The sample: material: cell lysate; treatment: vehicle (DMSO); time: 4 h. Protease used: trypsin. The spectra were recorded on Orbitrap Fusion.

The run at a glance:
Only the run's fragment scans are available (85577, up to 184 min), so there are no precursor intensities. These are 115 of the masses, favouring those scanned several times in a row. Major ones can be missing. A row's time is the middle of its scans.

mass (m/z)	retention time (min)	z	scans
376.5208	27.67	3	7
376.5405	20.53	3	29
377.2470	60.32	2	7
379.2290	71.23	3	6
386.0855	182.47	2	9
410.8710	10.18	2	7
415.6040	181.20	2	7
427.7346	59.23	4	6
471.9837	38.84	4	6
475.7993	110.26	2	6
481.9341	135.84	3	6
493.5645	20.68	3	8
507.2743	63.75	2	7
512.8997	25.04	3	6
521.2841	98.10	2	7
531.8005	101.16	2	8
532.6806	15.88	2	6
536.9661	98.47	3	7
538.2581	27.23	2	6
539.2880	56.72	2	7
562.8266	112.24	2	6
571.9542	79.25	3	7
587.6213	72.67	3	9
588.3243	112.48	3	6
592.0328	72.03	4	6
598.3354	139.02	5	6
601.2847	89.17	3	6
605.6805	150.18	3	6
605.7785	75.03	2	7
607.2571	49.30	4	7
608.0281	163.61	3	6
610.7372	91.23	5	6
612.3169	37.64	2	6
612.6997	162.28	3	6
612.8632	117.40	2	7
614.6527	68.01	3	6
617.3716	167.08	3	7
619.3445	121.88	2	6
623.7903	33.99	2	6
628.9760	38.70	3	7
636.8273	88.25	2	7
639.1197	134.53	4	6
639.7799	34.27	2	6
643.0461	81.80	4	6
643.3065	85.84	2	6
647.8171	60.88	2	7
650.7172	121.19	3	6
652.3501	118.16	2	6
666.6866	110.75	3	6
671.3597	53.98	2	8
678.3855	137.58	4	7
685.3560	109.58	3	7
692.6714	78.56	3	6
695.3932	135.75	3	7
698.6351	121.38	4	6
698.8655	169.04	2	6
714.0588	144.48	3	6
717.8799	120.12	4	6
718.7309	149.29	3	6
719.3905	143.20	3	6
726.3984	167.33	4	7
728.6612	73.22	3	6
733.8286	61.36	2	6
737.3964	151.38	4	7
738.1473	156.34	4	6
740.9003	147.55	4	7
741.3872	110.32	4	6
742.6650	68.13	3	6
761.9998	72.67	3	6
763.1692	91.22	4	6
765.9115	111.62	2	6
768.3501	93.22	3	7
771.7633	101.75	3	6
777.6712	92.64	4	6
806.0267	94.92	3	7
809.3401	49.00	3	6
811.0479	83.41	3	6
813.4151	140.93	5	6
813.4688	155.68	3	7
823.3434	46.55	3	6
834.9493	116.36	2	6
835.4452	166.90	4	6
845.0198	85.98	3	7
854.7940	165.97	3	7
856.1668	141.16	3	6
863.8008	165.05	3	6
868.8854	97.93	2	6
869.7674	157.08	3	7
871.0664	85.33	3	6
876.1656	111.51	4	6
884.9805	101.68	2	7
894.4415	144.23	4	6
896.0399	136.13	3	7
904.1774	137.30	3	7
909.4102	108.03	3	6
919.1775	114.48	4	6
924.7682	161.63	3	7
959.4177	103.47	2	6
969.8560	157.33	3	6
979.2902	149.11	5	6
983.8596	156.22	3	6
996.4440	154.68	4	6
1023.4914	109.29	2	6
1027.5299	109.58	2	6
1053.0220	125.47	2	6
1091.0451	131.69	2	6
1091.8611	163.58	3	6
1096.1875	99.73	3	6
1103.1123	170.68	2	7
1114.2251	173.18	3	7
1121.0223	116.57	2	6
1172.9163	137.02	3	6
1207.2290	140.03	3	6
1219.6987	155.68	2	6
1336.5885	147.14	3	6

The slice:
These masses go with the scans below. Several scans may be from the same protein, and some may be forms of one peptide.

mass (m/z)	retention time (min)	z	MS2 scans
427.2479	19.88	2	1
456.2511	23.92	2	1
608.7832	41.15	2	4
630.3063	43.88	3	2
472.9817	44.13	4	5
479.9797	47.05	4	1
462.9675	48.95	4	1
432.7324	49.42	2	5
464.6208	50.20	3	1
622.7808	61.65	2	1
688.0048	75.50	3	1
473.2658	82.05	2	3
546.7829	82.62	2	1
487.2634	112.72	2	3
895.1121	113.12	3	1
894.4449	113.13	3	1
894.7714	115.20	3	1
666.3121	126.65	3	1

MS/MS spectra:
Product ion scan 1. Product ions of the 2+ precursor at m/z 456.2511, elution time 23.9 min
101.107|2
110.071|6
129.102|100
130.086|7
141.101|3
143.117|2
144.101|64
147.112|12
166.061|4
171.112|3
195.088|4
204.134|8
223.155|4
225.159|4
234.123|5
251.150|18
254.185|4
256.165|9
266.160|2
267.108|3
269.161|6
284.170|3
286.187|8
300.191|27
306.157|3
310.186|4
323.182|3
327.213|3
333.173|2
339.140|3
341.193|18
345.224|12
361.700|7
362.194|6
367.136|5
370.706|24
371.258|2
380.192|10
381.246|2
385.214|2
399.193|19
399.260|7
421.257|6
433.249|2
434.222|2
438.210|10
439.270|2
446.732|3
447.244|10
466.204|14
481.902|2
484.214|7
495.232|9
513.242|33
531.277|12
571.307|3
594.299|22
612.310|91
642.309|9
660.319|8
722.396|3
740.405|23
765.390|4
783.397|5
What each peak is: none
Best hit: not identified

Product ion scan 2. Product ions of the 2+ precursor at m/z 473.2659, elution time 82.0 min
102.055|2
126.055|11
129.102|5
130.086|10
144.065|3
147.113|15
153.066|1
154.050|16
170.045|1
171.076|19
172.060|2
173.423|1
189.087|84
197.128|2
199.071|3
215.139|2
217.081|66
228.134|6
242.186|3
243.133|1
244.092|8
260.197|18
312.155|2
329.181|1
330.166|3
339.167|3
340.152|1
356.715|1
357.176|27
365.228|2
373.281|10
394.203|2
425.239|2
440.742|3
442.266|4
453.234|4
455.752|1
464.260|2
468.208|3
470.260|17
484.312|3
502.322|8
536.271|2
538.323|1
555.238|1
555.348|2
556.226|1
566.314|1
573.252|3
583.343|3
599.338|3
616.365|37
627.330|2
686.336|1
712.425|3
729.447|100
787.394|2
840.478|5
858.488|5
What each peak is:
- y1, 147.113
- y2, 260.197
- y3, 373.281
- y4, 502.322
- y5, 616.365
- y6, 729.447
- y6++, 365.228
- y7, 858.488
- b2, 217.081
- b3, 330.166
- b5, 573.252
- b6, 686.336
- y1-H2O, 129.102
- y1-NH3, 130.086
- y2-H2O, 242.186
- y4-H2O, 484.312
- y5-NH3, 599.338
- y6-NH3, 712.425
- y6-NH3++, 356.715
- y7-H2O, 840.478
- b2-H2O, 199.071
- b3-H2O, 312.155
- b5-H2O, 555.238
- b5-NH3, 556.226
- a2, 189.087
- precursor-H2O++, 464.260
- int. EL-CO, 215.139
- int. LN, 228.134
- int. EL, 243.133
- int. NE, 244.092
- int. ELN-H2O, 339.167
- int. ELN, 357.176
- int. LNEI, 470.260
- imm E, 102.055
Best hit: SELNEILK
Confidence in the match: secure, 99%
Not ruled out: none close

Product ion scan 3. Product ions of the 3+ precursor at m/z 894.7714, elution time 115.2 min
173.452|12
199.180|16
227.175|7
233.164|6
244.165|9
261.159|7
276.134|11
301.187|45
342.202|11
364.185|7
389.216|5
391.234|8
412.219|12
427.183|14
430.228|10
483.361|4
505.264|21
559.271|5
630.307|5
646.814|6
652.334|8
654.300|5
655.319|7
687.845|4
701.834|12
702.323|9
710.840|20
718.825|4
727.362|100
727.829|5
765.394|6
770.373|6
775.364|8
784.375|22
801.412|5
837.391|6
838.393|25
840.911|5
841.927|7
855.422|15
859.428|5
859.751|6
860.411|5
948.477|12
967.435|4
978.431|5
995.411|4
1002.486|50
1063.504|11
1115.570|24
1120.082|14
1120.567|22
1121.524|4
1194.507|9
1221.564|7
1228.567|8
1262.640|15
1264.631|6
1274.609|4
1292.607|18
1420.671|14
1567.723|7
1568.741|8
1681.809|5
What each peak is:
- y3, 301.187
- y4, 430.228
- y5, 559.271
- y6, 630.307
- y7, 727.362
- y7++, 364.185
- y8, 855.422
- y9, 1002.486
- y10, 1115.570
- y11, 1262.640
- y22++, 1228.567
- b2, 227.175
- b7, 801.412
- b8, 948.477
- b9, 1063.504
- b11, 1221.564
- b12, 1292.607
- b12++, 646.814
- b13, 1420.671
- b13++, 710.840
- b14, 1567.723
- b14++, 784.375
- b15++, 840.911
- y4-H2O, 412.219
- y8-NH3, 838.393
- b12-H2O, 1274.609
- b13-H2O++, 701.834
- b13-NH3++, 702.323
- b14-H2O++, 775.364
- a2, 199.180
- int. FL-CO, 233.164
- int. FL, 261.159
- int. QF, 276.134
- int. QFL, 389.216
- int. PAEE, 427.183
Best hit: LLSESRDFN[Deamidated]GTAQFLFQPAEEPGK
Confidence in the match: secure, 99%
Not ruled out: none close

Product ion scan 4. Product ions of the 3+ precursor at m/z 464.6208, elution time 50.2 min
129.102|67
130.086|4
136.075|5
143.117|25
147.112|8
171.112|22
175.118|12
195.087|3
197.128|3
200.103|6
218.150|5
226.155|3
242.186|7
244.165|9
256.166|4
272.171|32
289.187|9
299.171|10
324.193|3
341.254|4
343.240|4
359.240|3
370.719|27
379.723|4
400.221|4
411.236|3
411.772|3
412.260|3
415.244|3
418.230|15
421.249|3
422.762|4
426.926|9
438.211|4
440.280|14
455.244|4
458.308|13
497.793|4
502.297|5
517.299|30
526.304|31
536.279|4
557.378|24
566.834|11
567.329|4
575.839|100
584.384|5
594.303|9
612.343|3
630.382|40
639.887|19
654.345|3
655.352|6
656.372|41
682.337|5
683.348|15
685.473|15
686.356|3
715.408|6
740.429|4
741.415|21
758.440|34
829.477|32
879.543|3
What each peak is:
- y1, 175.118
- y3, 359.240
- y4, 458.308
- y5, 557.378
- y6, 685.473
- y6++, 343.240
- y7++, 411.772
- y8++, 440.280
- y9++, 497.793
- y10++, 526.304
- y11++, 575.839
- y12++, 639.887
- y12+++, 426.926
- b2, 242.186
- b3, 341.254
- y10-H2O++, 517.299
- y11-H2O++, 566.834
- y11-NH3++, 567.329
- int. KVGD, 400.221
- int. DGHK, 438.211
Best hit: LKVGDGHKVVALR
Confidence in the match: secure, 99%
Not ruled out: none close
Apparently also in the isolation window: VAQLVEAAK, 2+, precursor 464.78. Ions: y1 147.112, b2 171.112, y2 218.150, y3 289.187, b3 299.171, y4 418.230, y6 630.382, y7 758.440, y8 829.477

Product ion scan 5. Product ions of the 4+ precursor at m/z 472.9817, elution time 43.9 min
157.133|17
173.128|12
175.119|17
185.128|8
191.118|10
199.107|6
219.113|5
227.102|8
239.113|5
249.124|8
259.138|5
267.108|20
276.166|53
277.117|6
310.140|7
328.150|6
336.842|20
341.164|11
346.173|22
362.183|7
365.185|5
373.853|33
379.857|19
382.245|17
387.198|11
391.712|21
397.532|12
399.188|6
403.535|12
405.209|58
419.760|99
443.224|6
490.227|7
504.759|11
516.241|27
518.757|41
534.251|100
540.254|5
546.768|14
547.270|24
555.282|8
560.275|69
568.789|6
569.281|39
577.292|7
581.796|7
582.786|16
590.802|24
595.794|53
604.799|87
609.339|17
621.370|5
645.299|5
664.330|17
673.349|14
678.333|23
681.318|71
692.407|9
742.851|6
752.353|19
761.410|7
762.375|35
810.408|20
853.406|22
What each peak is:
- y1, 175.119
- y2, 276.166
- y3, 405.209
- y4, 534.251
- y5, 681.318
- y5++, 341.164
- y6, 752.353
- y7, 853.406
- y9++, 540.254
- b2, 267.108
- b5, 673.349
- b6, 810.408
- b8++, 518.757
- b8+++, 346.173
- b9++, 569.281
- b9+++, 379.857
- b10++, 604.799
- b10+++, 403.535
- b11++, 678.333
- b12++, 742.851
- y2-NH3, 259.138
- y3-H2O, 387.198
- y4-H2O, 516.241
- b3-H2O, 362.183
- b9-H2O++, 560.275
- b10-H2O++, 595.794
- a2, 239.113
- int. AF-CO, 191.118
- int. PE-CO, 199.107
- int. AF, 219.113
- int. PE, 227.102
- int. FE-CO, 249.124
- int. FE, 277.117
- int. PET-H2O, 310.140
- int. PET, 328.150
- int. PETA, 399.188
Best hit: HELHRHPETAFEETR
Confidence in the match: secure, 99%
Not ruled out: none close

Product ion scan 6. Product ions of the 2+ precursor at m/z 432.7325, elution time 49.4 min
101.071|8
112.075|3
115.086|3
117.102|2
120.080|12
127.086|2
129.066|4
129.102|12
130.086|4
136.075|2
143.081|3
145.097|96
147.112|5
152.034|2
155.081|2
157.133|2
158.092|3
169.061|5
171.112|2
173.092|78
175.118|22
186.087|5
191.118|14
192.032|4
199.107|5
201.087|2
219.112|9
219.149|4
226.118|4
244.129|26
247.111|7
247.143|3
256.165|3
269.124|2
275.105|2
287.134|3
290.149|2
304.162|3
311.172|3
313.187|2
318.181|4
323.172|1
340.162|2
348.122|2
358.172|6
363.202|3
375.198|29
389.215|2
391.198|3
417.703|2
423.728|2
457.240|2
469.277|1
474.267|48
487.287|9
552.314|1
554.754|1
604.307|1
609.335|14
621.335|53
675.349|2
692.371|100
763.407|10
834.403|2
What each peak is:
- y1, 175.118
- y2, 304.162
- y3, 375.198
- y4, 474.267
- y5, 621.335
- y5++, 311.172
- y6, 692.371
- y7, 763.407
- b2, 173.092
- b3, 244.129
- b4, 391.198
- y1-NH3, 158.092
- y2-NH3, 287.134
- y3-NH3, 358.172
- y4-NH3, 457.240
- y5-NH3, 604.307
- y6-NH3, 675.349
- b2-H2O, 155.081
- b3-H2O, 226.118
- a2, 145.097
- a4, 363.202
- precursor-H2O++, 423.728
- int. AA-CO, 115.086
- int. AA, 143.081
- int. VA, 171.112
- int. AF-CO, 191.118
- int. AE, 201.087
- int. AF, 219.112
- int. FV-CO, 219.149
- int. FV, 247.143
- int. AAF, 290.149
- int. AFV, 318.181
- int. AAFV, 389.215
- imm F, 120.080
Best hit: TAAFVAER
Confidence in the match: secure, 99%
Not ruled out: none close

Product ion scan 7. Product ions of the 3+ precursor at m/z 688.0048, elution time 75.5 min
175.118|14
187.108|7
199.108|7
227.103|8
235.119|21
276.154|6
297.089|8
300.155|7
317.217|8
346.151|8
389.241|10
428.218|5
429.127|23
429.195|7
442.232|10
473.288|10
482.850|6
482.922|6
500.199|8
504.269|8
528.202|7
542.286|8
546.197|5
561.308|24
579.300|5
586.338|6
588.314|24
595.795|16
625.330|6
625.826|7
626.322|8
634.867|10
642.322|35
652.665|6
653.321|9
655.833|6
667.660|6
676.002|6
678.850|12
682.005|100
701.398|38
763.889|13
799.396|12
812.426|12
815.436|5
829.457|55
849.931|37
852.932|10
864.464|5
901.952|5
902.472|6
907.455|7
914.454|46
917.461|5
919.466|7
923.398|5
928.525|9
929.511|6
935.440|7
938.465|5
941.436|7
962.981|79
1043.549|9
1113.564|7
What each peak is:
- y1, 175.118
- y8, 864.464
- y10++, 561.308
- y11++, 625.826
- y13++, 763.889
- y14++, 799.396
- y15++, 849.931
- y16++, 914.454
- y17++, 962.981
- y17+++, 642.322
- b2, 235.119
- b3-H2O, 346.151
- b8-H2O, 923.398
- b17-H2O++, 935.440
- precursor-H2O+++, 682.005
- int. PE-CO, 199.108
- int. PE, 227.103
- int. VAE, 300.155
- y11++ isotope, 626.322
Best hit: HPETAFEETRTAAFVAER
Confidence in the match: secure, 99%
Not ruled out: none close
Apparently also in the isolation window: ESDDVQLDNIAR, 2+, precursor 687.83. Ions: y4 473.288, y5 588.314, y6 701.398, y7 829.457, y8 928.525, y9 1043.549

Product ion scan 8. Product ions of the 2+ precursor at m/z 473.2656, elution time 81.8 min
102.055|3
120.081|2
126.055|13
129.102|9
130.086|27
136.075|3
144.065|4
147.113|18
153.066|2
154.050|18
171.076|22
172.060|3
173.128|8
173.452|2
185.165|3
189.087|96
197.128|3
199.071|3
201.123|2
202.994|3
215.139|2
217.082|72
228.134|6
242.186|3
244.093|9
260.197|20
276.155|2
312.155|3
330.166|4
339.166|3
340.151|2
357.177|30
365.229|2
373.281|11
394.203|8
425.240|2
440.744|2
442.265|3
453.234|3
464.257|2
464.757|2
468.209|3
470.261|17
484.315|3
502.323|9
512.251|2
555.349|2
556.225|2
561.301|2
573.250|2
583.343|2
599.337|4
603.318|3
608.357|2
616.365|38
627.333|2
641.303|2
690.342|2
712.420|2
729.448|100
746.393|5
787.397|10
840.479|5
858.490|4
The same precursor as scan 2 and at about the same time. The peaks in common include that scan's y1, y2, y3, y4, y5, y6, y6++ and y7.
What each peak is:
- y1, 147.113
- y2, 260.197
- y3, 373.281
- y4, 502.323
- y5, 616.365
- y6, 729.448
- y6++, 365.229
- y7, 858.490
- b2, 217.082
- b3, 330.166
- b5, 573.250
- y1-H2O, 129.102
- y1-NH3, 130.086
- y2-H2O, 242.186
- y4-H2O, 484.315
- y5-NH3, 599.337
- y6-NH3, 712.420
- y7-H2O, 840.479
- b2-H2O, 199.071
- b3-H2O, 312.155
- b5-NH3, 556.225
- a2, 189.087
- precursor-H2O++, 464.257
- precursor-NH3++, 464.757
- int. LN, 228.134
- int. NE, 244.093
- int. ELN-H2O, 339.166
- int. ELN, 357.177
- int. LNEI, 470.261
- imm E, 102.055
Best hit: SELNEILK
Confidence in the match: secure, 99%
Not ruled out: none close

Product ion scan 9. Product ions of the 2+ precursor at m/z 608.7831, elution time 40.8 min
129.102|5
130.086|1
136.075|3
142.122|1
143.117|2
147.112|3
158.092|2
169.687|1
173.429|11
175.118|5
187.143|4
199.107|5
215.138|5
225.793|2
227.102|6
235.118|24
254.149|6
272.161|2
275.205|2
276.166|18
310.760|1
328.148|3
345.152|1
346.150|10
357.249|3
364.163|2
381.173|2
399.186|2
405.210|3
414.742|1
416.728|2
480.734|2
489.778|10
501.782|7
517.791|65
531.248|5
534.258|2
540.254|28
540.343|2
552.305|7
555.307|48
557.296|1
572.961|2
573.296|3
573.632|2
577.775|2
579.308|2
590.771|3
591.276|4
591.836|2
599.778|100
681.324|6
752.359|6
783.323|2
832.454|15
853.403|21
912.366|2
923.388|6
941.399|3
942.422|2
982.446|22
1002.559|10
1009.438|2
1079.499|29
Compared with scan 5, the neutral mass is about 672.35 Da lighter. The peaks in common include that scan's y1, y2, y3, y4, y5, y6, y7 and y9++.
What each peak is:
- y1, 175.118
- y2, 276.166
- y3, 405.210
- y4, 534.258
- y5, 681.324
- y6, 752.359
- y7, 853.403
- y8, 982.446
- y9, 1079.499
- y9++, 540.254
- b2, 235.118
- b3, 364.163
- b8, 941.399
- y1-NH3, 158.092
- y9-H2O++, 531.248
- b3-H2O, 346.150
- b8-H2O, 923.388
- precursor-H2O++, 599.778
- int. PE-CO, 199.107
- int. PE, 227.102
- int. PET, 328.148
- int. PETA, 399.186
Best hit: HPETAFEETR
Confidence in the match: secure, 99%
Not ruled out: none close

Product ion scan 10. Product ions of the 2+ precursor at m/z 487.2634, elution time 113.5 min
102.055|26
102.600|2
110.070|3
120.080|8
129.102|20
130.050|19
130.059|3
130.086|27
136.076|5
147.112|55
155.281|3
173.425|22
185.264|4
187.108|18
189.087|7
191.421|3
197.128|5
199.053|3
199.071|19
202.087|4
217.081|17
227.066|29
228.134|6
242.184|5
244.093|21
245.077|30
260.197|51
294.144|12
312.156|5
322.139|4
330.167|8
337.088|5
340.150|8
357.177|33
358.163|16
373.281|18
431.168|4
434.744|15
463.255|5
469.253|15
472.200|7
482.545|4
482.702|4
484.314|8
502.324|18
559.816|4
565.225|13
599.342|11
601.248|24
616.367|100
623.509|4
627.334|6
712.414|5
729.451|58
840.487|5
Compared with scan 2, the neutral mass is about 28.00 Da heavier. The peaks in common include scan 2's y1, y2, y3, y4, y5 and y6. Shifted by that mass: scan 2's b2 to 245.077, b3 to 358.163, b5 to 601.248.
What each peak is:
- y1, 147.112
- y2, 260.197
- y3, 373.281
- y4, 502.324
- y5, 616.367
- y6, 729.451
- b2, 245.077
- b3, 358.163
- b4, 472.200
- b5, 601.248
- y1-H2O, 129.102
- y1-NH3, 130.086
- y2-H2O, 242.184
- y4-H2O, 484.314
- y5-NH3, 599.342
- y7-H2O, 840.487
- b2-H2O, 227.066
- b3-H2O, 340.150
- a2, 217.081
- a3, 330.167
- int. LN, 228.134
- int. NE, 244.093
- int. ELN, 357.177
- imm E, 102.055
Best hit: [Formyl]-SELNEILK
Confidence in the match: probable, 85%
Not ruled out: none close

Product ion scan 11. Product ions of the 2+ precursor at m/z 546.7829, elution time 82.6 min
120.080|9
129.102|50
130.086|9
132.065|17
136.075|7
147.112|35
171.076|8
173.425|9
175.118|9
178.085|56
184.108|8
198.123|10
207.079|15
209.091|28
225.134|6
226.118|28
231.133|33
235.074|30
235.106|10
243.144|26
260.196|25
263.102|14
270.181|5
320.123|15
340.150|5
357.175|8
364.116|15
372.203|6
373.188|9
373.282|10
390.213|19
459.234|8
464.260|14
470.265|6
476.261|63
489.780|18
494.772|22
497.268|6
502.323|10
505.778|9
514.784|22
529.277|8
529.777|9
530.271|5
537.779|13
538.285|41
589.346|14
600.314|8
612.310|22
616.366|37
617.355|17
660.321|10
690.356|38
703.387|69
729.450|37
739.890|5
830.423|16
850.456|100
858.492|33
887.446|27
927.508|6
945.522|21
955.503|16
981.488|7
Relative to scan 2, this peptide measures about 147.03 Da heavier. The peaks in common include that scan's y1, y2, y3, y4, y5, y6 and y7. Moved by the same mass: that scan's b2 to 364.116 (b3 here).
What each peak is:
- y1, 147.112
- y2, 260.196
- y3, 373.282
- y4, 502.323
- y5, 616.366
- y6, 729.450
- y7, 858.492
- y8, 945.522
- b2, 235.074
- b3, 364.116
- y1-H2O, 129.102
- y1-NH3, 130.086
- y8-H2O, 927.508
- y8-H2O++, 464.260
- b2-CH4SO, 171.076
- a2, 207.079
- precursor-CH4SO++, 514.784
- precursor-H2O++, 537.779
- int. ELN, 357.175
Best hit: M[Oxidation]SELNEILK
Confidence in the match: secure, 99%
Not ruled out: none close
Apparently also in the isolation window: NKFNIPGFR, 2+, precursor 546.80. Ions: y1 175.118, b2 243.144, b3 390.213, y4 476.261, y5 589.346, y6 703.387, y7 850.456

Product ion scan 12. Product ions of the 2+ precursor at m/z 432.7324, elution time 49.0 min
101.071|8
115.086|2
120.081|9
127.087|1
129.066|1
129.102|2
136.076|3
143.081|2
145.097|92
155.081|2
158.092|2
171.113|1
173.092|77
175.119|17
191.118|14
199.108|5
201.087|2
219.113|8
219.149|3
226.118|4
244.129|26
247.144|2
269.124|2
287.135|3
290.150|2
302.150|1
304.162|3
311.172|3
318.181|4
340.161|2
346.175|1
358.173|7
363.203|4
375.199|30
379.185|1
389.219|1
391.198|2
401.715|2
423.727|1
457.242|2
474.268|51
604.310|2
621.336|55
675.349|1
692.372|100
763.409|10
Same precursor as scan 6 and at about the same time. Recurring here: scan 6's y1, y2, y3, y4, y5, y5++, y6 and y7.
What each peak is:
- y1, 175.119
- y2, 304.162
- y3, 375.199
- y4, 474.268
- y5, 621.336
- y5++, 311.172
- y6, 692.372
- y7, 763.409
- b2, 173.092
- b3, 244.129
- b4, 391.198
- y1-NH3, 158.092
- y2-NH3, 287.135
- y3-NH3, 358.173
- y4-NH3, 457.242
- y5-NH3, 604.310
- y6-NH3, 675.349
- b2-H2O, 155.081
- b3-H2O, 226.118
- a2, 145.097
- a4, 363.203
- precursor-H2O++, 423.727
- int. AA-CO, 115.086
- int. AA, 143.081
- int. VA, 171.113
- int. AF-CO, 191.118
- int. AE, 201.087
- int. AF, 219.113
- int. FV-CO, 219.149
- int. FV, 247.144
- int. AAF, 290.150
- int. AFV, 318.181
- int. AAFV, 389.219
- imm F, 120.081
Best hit: TAAFVAER
Confidence in the match: secure, 99%
Not ruled out: none close

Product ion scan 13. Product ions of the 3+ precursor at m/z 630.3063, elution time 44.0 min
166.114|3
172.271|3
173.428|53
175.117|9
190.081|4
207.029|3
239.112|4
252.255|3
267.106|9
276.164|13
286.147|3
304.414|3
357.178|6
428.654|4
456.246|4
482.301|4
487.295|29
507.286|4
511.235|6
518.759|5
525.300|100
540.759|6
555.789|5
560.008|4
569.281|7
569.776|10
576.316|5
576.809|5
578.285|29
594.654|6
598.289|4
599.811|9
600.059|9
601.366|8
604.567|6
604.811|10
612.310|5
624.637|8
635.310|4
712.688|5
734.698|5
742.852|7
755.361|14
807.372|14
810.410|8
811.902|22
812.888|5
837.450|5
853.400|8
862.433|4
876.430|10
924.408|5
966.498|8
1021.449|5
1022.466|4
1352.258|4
Same neutral mass as scan 5, in a different charge state and at about the same time. The peaks in common include that scan's b6, b8++, b9++, b10++, b12++, y1, y2 and y7.
What each peak is:
- y1, 175.117
- y2, 276.164
- y7, 853.400
- y12++, 755.361
- y13++, 811.902
- y14++, 876.430
- b2, 267.106
- b6, 810.410
- b8++, 518.759
- b9++, 569.281
- b10++, 604.811
- b12++, 742.852
- b13++, 807.372
- a2, 239.112
- precursor-NH3+++, 624.637
Best hit: HELHRHPETAFEETR
Confidence in the match: secure, 99%
Not ruled out: none close

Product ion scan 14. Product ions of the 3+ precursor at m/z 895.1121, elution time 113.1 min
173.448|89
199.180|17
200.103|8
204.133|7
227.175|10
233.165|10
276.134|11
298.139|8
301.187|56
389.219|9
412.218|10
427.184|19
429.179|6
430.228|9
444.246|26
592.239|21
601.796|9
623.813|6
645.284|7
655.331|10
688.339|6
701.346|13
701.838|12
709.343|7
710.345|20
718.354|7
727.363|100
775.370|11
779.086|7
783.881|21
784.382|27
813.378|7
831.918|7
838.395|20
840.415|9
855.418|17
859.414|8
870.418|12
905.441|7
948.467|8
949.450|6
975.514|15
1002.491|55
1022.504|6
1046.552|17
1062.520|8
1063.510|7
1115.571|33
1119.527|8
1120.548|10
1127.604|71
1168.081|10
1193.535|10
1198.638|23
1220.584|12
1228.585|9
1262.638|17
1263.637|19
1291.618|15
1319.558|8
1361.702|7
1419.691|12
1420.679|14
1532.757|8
What each peak is:
- y2, 204.133
- y3, 301.187
- y4, 430.228
- y7, 727.363
- y8, 855.418
- y9, 1002.491
- y10, 1115.571
- y11, 1262.638
- b2, 227.175
- b8, 948.467
- b9, 1062.520
- b10, 1119.527
- b11, 1220.584
- b12, 1291.618
- b13, 1419.691
- b13++, 710.345
- b14++, 783.881
- b15++, 840.415
- y4-H2O, 412.218
- y7-H2O, 709.343
- y8-NH3, 838.395
- b7-NH3, 784.382
- b11-H2O++, 601.796
- b13-H2O++, 701.346
- b13-NH3++, 701.838
- b14-NH3++, 775.370
- b15-NH3++, 831.918
- b16-NH3++, 905.441
- a2, 199.180
- a12, 1263.637
- int. AQ, 200.103
- int. QF, 276.134
- int. PAE, 298.139
- int. QFL, 389.219
- int. PAEE, 427.184
Best hit: LLSESRDFNGTAQFLFQPAEEPGK with an M+2 precursor
Confidence in the match: secure, 99%
Not ruled out: none close

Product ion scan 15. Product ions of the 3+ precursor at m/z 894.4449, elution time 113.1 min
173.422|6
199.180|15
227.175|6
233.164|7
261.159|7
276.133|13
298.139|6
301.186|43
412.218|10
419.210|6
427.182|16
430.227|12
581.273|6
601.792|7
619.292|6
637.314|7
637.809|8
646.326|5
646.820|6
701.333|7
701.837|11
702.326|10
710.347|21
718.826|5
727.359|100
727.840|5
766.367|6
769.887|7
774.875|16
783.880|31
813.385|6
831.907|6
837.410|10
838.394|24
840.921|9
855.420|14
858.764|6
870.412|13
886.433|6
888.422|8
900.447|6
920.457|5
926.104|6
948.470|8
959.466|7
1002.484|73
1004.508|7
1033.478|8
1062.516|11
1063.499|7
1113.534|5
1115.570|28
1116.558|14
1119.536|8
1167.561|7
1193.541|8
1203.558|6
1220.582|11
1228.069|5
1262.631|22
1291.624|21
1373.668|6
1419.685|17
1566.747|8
Relative to scan 3, the neutral mass is about 0.98 Da lighter. Shared peaks include scan 3's b8, y3, y4, y7, y8, y9, y10 and y11. Shifted by that mass, divided by the ion's charge: scan 3's b9 to 1062.516, b11 to 1220.582, b12 to 1291.624, b12++ to 646.326, b13 to 1419.685.
What each peak is:
- y3, 301.186
- y4, 430.227
- y7, 727.359
- y8, 855.420
- y9, 1002.484
- y10, 1115.570
- y11, 1262.631
- y22++, 1228.069
- b2, 227.175
- b8, 948.470
- b9, 1062.516
- b10, 1119.536
- b11, 1220.582
- b12, 1291.624
- b12++, 646.326
- b13, 1419.685
- b13++, 710.347
- b14, 1566.747
- b14++, 783.880
- y4-H2O, 412.218
- y8-H2O, 837.410
- y8-NH3, 838.394
- y8-H2O++, 419.210
- y12-NH3, 1373.668
- b11-NH3, 1203.558
- b11-H2O++, 601.792
- b12-H2O++, 637.314
- b12-NH3++, 637.809
- b13-H2O++, 701.333
- b13-NH3++, 701.837
- b14-H2O++, 774.875
- b15-NH3++, 831.907
- a2, 199.180
- int. FL-CO, 233.164
- int. FL, 261.159
- int. QF, 276.133
- int. PAE, 298.139
- int. PAEE, 427.182
Best hit: LLSESRDFNGTAQFLFQPAEEPGK
Confidence in the match: secure, 99%
Not ruled out: none close

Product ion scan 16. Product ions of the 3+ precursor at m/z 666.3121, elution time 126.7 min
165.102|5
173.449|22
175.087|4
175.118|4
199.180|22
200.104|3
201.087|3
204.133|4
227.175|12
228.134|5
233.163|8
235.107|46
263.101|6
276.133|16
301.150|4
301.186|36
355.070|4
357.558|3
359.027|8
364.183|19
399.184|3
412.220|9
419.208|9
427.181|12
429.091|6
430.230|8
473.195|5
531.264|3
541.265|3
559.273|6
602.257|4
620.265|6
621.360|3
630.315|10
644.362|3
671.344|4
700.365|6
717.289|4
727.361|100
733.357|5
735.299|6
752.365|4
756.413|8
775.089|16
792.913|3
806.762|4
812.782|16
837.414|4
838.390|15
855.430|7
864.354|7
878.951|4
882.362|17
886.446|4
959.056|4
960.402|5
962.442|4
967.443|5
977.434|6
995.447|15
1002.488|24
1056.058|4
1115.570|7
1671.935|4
Against scan 3, the neutral mass is about 685.38 Da lighter. Recurring here: scan 3's y4, y5, y6, y7, y7++, y8, y9 and y10. Moved by the same mass: scan 3's b8 to 263.101 (b2 here), b13 to 735.299 (b7 here), b14 to 882.362 (b8 here).
What each peak is:
- y2, 204.133
- y3, 301.186
- y4, 430.230
- y5, 559.273
- y6, 630.315
- y7, 727.361
- y7++, 364.183
- y8, 855.430
- y9, 1002.488
- y10, 1115.570
- b2, 263.101
- b7, 735.299
- b8, 882.362
- b9, 995.447
- y4-H2O, 412.220
- y5-H2O, 541.265
- y8-H2O, 837.414
- y8-NH3, 838.390
- y8-H2O++, 419.208
- b7-H2O, 717.289
- b8-H2O, 864.354
- b9-H2O, 977.434
- a2, 235.107
- int. AQ, 200.104
- int. AE, 201.087
- int. QF, 276.133
- int. TAQ, 301.150
- int. PAEE, 427.181
Best hit: DFN[Deamidated]GTAQFLFQPAEEPGK
Confidence in the match: probable, 90%
Not ruled out: none close

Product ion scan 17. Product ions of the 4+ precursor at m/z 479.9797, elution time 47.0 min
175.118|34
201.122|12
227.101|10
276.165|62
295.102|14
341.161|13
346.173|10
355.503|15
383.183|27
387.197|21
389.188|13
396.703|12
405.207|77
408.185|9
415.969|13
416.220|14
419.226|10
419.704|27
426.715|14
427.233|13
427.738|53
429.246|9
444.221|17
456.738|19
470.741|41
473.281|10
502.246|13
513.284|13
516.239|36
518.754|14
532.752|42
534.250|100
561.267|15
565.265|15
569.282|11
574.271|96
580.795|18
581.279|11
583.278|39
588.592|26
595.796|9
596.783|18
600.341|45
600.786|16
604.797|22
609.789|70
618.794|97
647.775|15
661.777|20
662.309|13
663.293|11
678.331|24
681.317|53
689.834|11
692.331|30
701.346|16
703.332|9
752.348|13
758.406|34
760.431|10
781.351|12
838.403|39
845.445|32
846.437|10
Relative to scan 5, this peptide measures about 27.99 Da heavier. The peaks in common include scan 5's y1, y2, y3, y4, y5, y5++ and y6. Shifted by that mass, divided by the ion's charge: that scan's b2 to 295.102, b5 to 701.346, b6 to 838.403, b8++ to 532.752, b8+++ to 355.503.
What each peak is:
- y1, 175.118
- y2, 276.165
- y3, 405.207
- y4, 534.250
- y5, 681.317
- y5++, 341.161
- y6, 752.348
- b2, 295.102
- b3, 408.185
- b5, 701.346
- b6, 838.403
- b6++, 419.704
- b8++, 532.752
- b8+++, 355.503
- b9++, 583.278
- b9+++, 389.188
- b10++, 618.794
- b11++, 692.331
- y3-H2O, 387.197
- y4-H2O, 516.239
- b9-H2O++, 574.271
- b10-H2O++, 609.789
- int. PE, 227.101
Best hit: [Formyl]-HELHRHPETAFEETR
Confidence in the match: probable, 85%
Not ruled out: none close

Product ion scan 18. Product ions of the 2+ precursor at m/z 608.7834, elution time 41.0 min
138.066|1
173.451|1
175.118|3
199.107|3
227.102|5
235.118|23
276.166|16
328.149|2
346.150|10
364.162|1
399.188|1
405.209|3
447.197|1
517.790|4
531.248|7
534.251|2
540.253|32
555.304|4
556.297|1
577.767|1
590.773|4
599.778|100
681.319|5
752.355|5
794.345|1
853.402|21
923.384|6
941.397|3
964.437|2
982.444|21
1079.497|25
Same precursor as scan 9 and at about the same time. Shared peaks include that scan's y3, y4, y5, y6, y7, y8, y9 and y9++.
What each peak is:
- y1, 175.118
- y2, 276.166
- y3, 405.209
- y4, 534.251
- y5, 681.319
- y6, 752.355
- y7, 853.402
- y8, 982.444
- y9, 1079.497
- y9++, 540.253
- b2, 235.118
- b3, 364.162
- b8, 941.397
- y8-H2O, 964.437
- y9-H2O++, 531.248
- b3-H2O, 346.150
- b4-H2O, 447.197
- b7-H2O, 794.345
- b8-H2O, 923.384
- precursor-H2O++, 599.778
- int. PE-CO, 199.107
- int. PE, 227.102
- int. PET, 328.149
- int. PETA, 399.188
Best hit: HPETAFEETR
Confidence in the match: secure, 99%
Not ruled out: none close

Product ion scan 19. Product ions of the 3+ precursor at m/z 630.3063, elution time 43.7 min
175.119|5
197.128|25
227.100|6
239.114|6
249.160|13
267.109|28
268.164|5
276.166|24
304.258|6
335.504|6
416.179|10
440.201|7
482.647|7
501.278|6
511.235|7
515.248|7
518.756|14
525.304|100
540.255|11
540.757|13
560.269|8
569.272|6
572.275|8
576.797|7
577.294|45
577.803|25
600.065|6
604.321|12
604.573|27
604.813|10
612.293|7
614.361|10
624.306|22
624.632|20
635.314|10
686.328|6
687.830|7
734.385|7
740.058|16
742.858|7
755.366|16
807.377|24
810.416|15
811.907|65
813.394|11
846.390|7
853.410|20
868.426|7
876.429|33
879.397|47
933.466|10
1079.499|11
The same precursor as scan 13 and at about the same time. Shared peaks include that scan's b12++, b13++, y1, y2, y7, y12++, y13++ and y14++.
What each peak is:
- y1, 175.119
- y2, 276.166
- y7, 853.410
- y9, 1079.499
- y9++, 540.255
- y12++, 755.366
- y13++, 811.907
- y14++, 876.429
- b2, 267.109
- b6, 810.416
- b8++, 518.756
- b9++, 569.272
- b12++, 742.858
- b13++, 807.377
- b9-H2O++, 560.269
- a2, 239.114
- precursor-H2O+++, 624.306
- precursor-NH3+++, 624.632
- y9++ isotope, 540.757
Best hit: HELHRHPETAFEETR
Confidence in the match: secure, 99%
Not ruled out: none close

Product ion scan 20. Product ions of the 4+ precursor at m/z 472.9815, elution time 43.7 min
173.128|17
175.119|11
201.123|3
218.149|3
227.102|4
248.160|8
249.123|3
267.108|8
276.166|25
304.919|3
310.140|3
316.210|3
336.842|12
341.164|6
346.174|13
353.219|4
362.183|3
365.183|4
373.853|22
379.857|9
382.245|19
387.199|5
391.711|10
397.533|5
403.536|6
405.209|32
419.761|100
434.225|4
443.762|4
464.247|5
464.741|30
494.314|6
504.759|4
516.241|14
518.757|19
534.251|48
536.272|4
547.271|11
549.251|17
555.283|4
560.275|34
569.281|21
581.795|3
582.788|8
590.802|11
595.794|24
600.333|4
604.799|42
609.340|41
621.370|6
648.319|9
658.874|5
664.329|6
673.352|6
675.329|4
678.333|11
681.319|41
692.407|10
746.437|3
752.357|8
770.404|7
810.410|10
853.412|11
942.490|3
The same neutral mass as scan 13, at another charge and at about the same time. Recurring here: scan 13's b2, b6, b8++, b9++, b10++, y1, y2 and y7.
What each peak is:
- y1, 175.119
- y2, 276.166
- y3, 405.209
- y4, 534.251
- y5, 681.319
- y5++, 341.164
- y6, 752.357
- y7, 853.412
- b2, 267.108
- b5, 673.352
- b6, 810.410
- b8++, 518.757
- b8+++, 346.174
- b9++, 569.281
- b9+++, 379.857
- b10++, 604.799
- b10+++, 403.536
- b11++, 678.333
- y3-H2O, 387.199
- y4-H2O, 516.241
- b3-H2O, 362.183
- b9-H2O++, 560.275
- b10-H2O++, 595.794
- int. PE, 227.102
Best hit: HELHRHPETAFEETR
Confidence in the match: secure, 99%
Not ruled out: none close

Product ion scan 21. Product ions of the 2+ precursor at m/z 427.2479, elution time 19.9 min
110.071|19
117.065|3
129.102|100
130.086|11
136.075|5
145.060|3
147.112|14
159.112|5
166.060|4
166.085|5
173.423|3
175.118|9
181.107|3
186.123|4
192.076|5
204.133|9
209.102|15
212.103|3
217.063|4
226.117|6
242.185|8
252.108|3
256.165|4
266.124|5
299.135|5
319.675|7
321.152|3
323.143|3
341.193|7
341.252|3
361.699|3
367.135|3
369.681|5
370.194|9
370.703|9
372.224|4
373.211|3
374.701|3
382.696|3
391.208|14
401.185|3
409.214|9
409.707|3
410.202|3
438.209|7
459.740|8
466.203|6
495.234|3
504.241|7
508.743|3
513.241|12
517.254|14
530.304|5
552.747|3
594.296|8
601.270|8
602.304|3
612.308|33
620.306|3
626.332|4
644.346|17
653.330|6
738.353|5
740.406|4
Relative to scan 4, this peptide measures about 538.36 Da lighter. Shared peaks include scan 4's b2 and b3. Shifted by that mass, divided by the ion's charge: that scan's y6 to 147.112 (y1 here), y12++ to 370.703 (y7++ here).
What each peak is:
- y1, 147.112
- y3, 341.193
- y5, 513.241
- y6, 612.308
- y7, 740.406
- y7++, 370.703
- b2, 242.185
- b3, 341.252
- y1-H2O, 129.102
- y1-NH3, 130.086
- y4-H2O, 438.209
- y5-H2O, 495.234
- y6-H2O, 594.296
- y7-H2O++, 361.699
- int. GDGH, 367.135
- imm H, 110.071
Best hit: LKVGDGHK
Confidence in the match: favoured, 75%
Not ruled out: none close

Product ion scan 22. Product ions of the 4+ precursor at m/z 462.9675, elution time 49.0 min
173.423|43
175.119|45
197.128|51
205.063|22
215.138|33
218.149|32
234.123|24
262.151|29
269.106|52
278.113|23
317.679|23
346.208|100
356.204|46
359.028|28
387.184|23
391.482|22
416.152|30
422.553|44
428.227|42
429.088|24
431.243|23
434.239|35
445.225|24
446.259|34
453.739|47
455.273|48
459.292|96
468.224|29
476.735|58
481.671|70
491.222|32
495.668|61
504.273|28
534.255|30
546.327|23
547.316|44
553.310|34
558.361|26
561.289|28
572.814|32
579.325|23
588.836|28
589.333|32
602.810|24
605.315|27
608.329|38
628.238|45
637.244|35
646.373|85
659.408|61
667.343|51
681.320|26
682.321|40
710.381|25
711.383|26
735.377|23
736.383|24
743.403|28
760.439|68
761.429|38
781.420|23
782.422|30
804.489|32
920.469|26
What each peak is:
- y2, 218.149
- y4, 346.208
- y5, 459.292
- y6, 558.361
- y7, 659.408
- b2, 269.106
- b9++, 495.668
- b12-H2O++, 637.244
Best hit: MHGC[+58.0055]GHDGHVTTVLGAAK
Confidence in the match: probable, 90%
Not ruled out: none close

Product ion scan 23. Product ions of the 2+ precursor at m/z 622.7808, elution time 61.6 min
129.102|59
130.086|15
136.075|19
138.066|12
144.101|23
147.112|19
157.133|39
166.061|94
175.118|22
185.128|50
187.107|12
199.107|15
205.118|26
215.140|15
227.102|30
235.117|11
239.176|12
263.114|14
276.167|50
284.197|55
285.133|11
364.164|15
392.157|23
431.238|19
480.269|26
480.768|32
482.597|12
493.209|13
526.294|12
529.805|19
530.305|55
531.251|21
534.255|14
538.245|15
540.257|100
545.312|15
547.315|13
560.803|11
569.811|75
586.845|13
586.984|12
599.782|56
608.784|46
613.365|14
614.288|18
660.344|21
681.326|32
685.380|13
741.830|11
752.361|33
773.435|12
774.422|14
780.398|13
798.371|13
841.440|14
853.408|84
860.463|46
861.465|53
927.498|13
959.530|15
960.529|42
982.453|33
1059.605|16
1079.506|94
Against scan 18, this peptide measures about 27.99 Da heavier. Shared peaks include that scan's y2, y4, y5, y6, y7, y8, y9 and y9++. Shifted by that mass: scan 18's b2 to 263.114, b3 to 392.157.
What each peak is:
- y1, 175.118
- y2, 276.167
- y4, 534.255
- y5, 681.326
- y6, 752.361
- y7, 853.408
- y8, 982.453
- y9, 1079.506
- y9++, 540.257
- b1, 166.061
- b2, 263.114
- b3, 392.157
- b4, 493.209
- y9-H2O++, 531.251
- a1, 138.066
- a2, 235.117
- a3, 364.164
Best hit: [Formyl]-HPETAFEETR
Confidence in the match: probable, 90%
Not ruled out: none close

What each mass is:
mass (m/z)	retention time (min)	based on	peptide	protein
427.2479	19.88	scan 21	LKVGDGHK (uncertain)	Amidohydrolase (C0D7L6), if the peptide is right
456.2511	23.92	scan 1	unknown	-
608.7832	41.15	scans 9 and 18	HPETAFEETR	Amidohydrolase (C0D7L6)
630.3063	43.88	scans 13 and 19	HELHRHPETAFEETR	Amidohydrolase (C0D7L6)
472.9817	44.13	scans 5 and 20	HELHRHPETAFEETR	Amidohydrolase (C0D7L6)
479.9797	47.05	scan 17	[Formyl]-HELHRHPETAFEETR	Amidohydrolase (C0D7L6)
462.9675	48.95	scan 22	MHGC[+58.0055]GHDGHVTTVLGAAK	Amidohydrolase (C0D7L6)
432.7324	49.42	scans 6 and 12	TAAFVAER	Amidohydrolase (C0D7L6)
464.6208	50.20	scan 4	LKVGDGHKVVALR	Amidohydrolase (C0D7L6)
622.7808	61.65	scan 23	[Formyl]-HPETAFEETR	Amidohydrolase (C0D7L6)
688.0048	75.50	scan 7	HPETAFEETRTAAFVAER	Amidohydrolase (C0D7L6)
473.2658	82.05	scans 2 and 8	SELNEILK	Amidohydrolase (C0D7L6)
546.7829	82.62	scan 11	M[Oxidation]SELNEILK	Amidohydrolase (C0D7L6)
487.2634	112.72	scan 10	[Formyl]-SELNEILK	Amidohydrolase (C0D7L6)
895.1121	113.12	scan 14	LLSESRDFNGTAQFLFQPAEEPGK with an M+2 precursor	Amidohydrolase (C0D7L6)
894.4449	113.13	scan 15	LLSESRDFNGTAQFLFQPAEEPGK	Amidohydrolase (C0D7L6)
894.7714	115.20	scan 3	LLSESRDFN[Deamidated]GTAQFLFQPAEEPGK	Amidohydrolase (C0D7L6)
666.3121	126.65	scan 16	DFN[Deamidated]GTAQFLFQPAEEPGK	Amidohydrolase (C0D7L6)

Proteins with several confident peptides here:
- Scans 2, 3, 4, 5, 6, 7, 8, 9, 10, 11, 12, 13, 14, 15, 16, 17, 18, 19, 20, 22 and 23: 10 peptides of Amidohydrolase (CLOSTASPAR_05263, C0D7L6, [Clostridium] asparagiforme). These scans cover residues 1-9, 13-35, 56-68 and 92-133 of its 384 residues. Scan 21 may belong here too.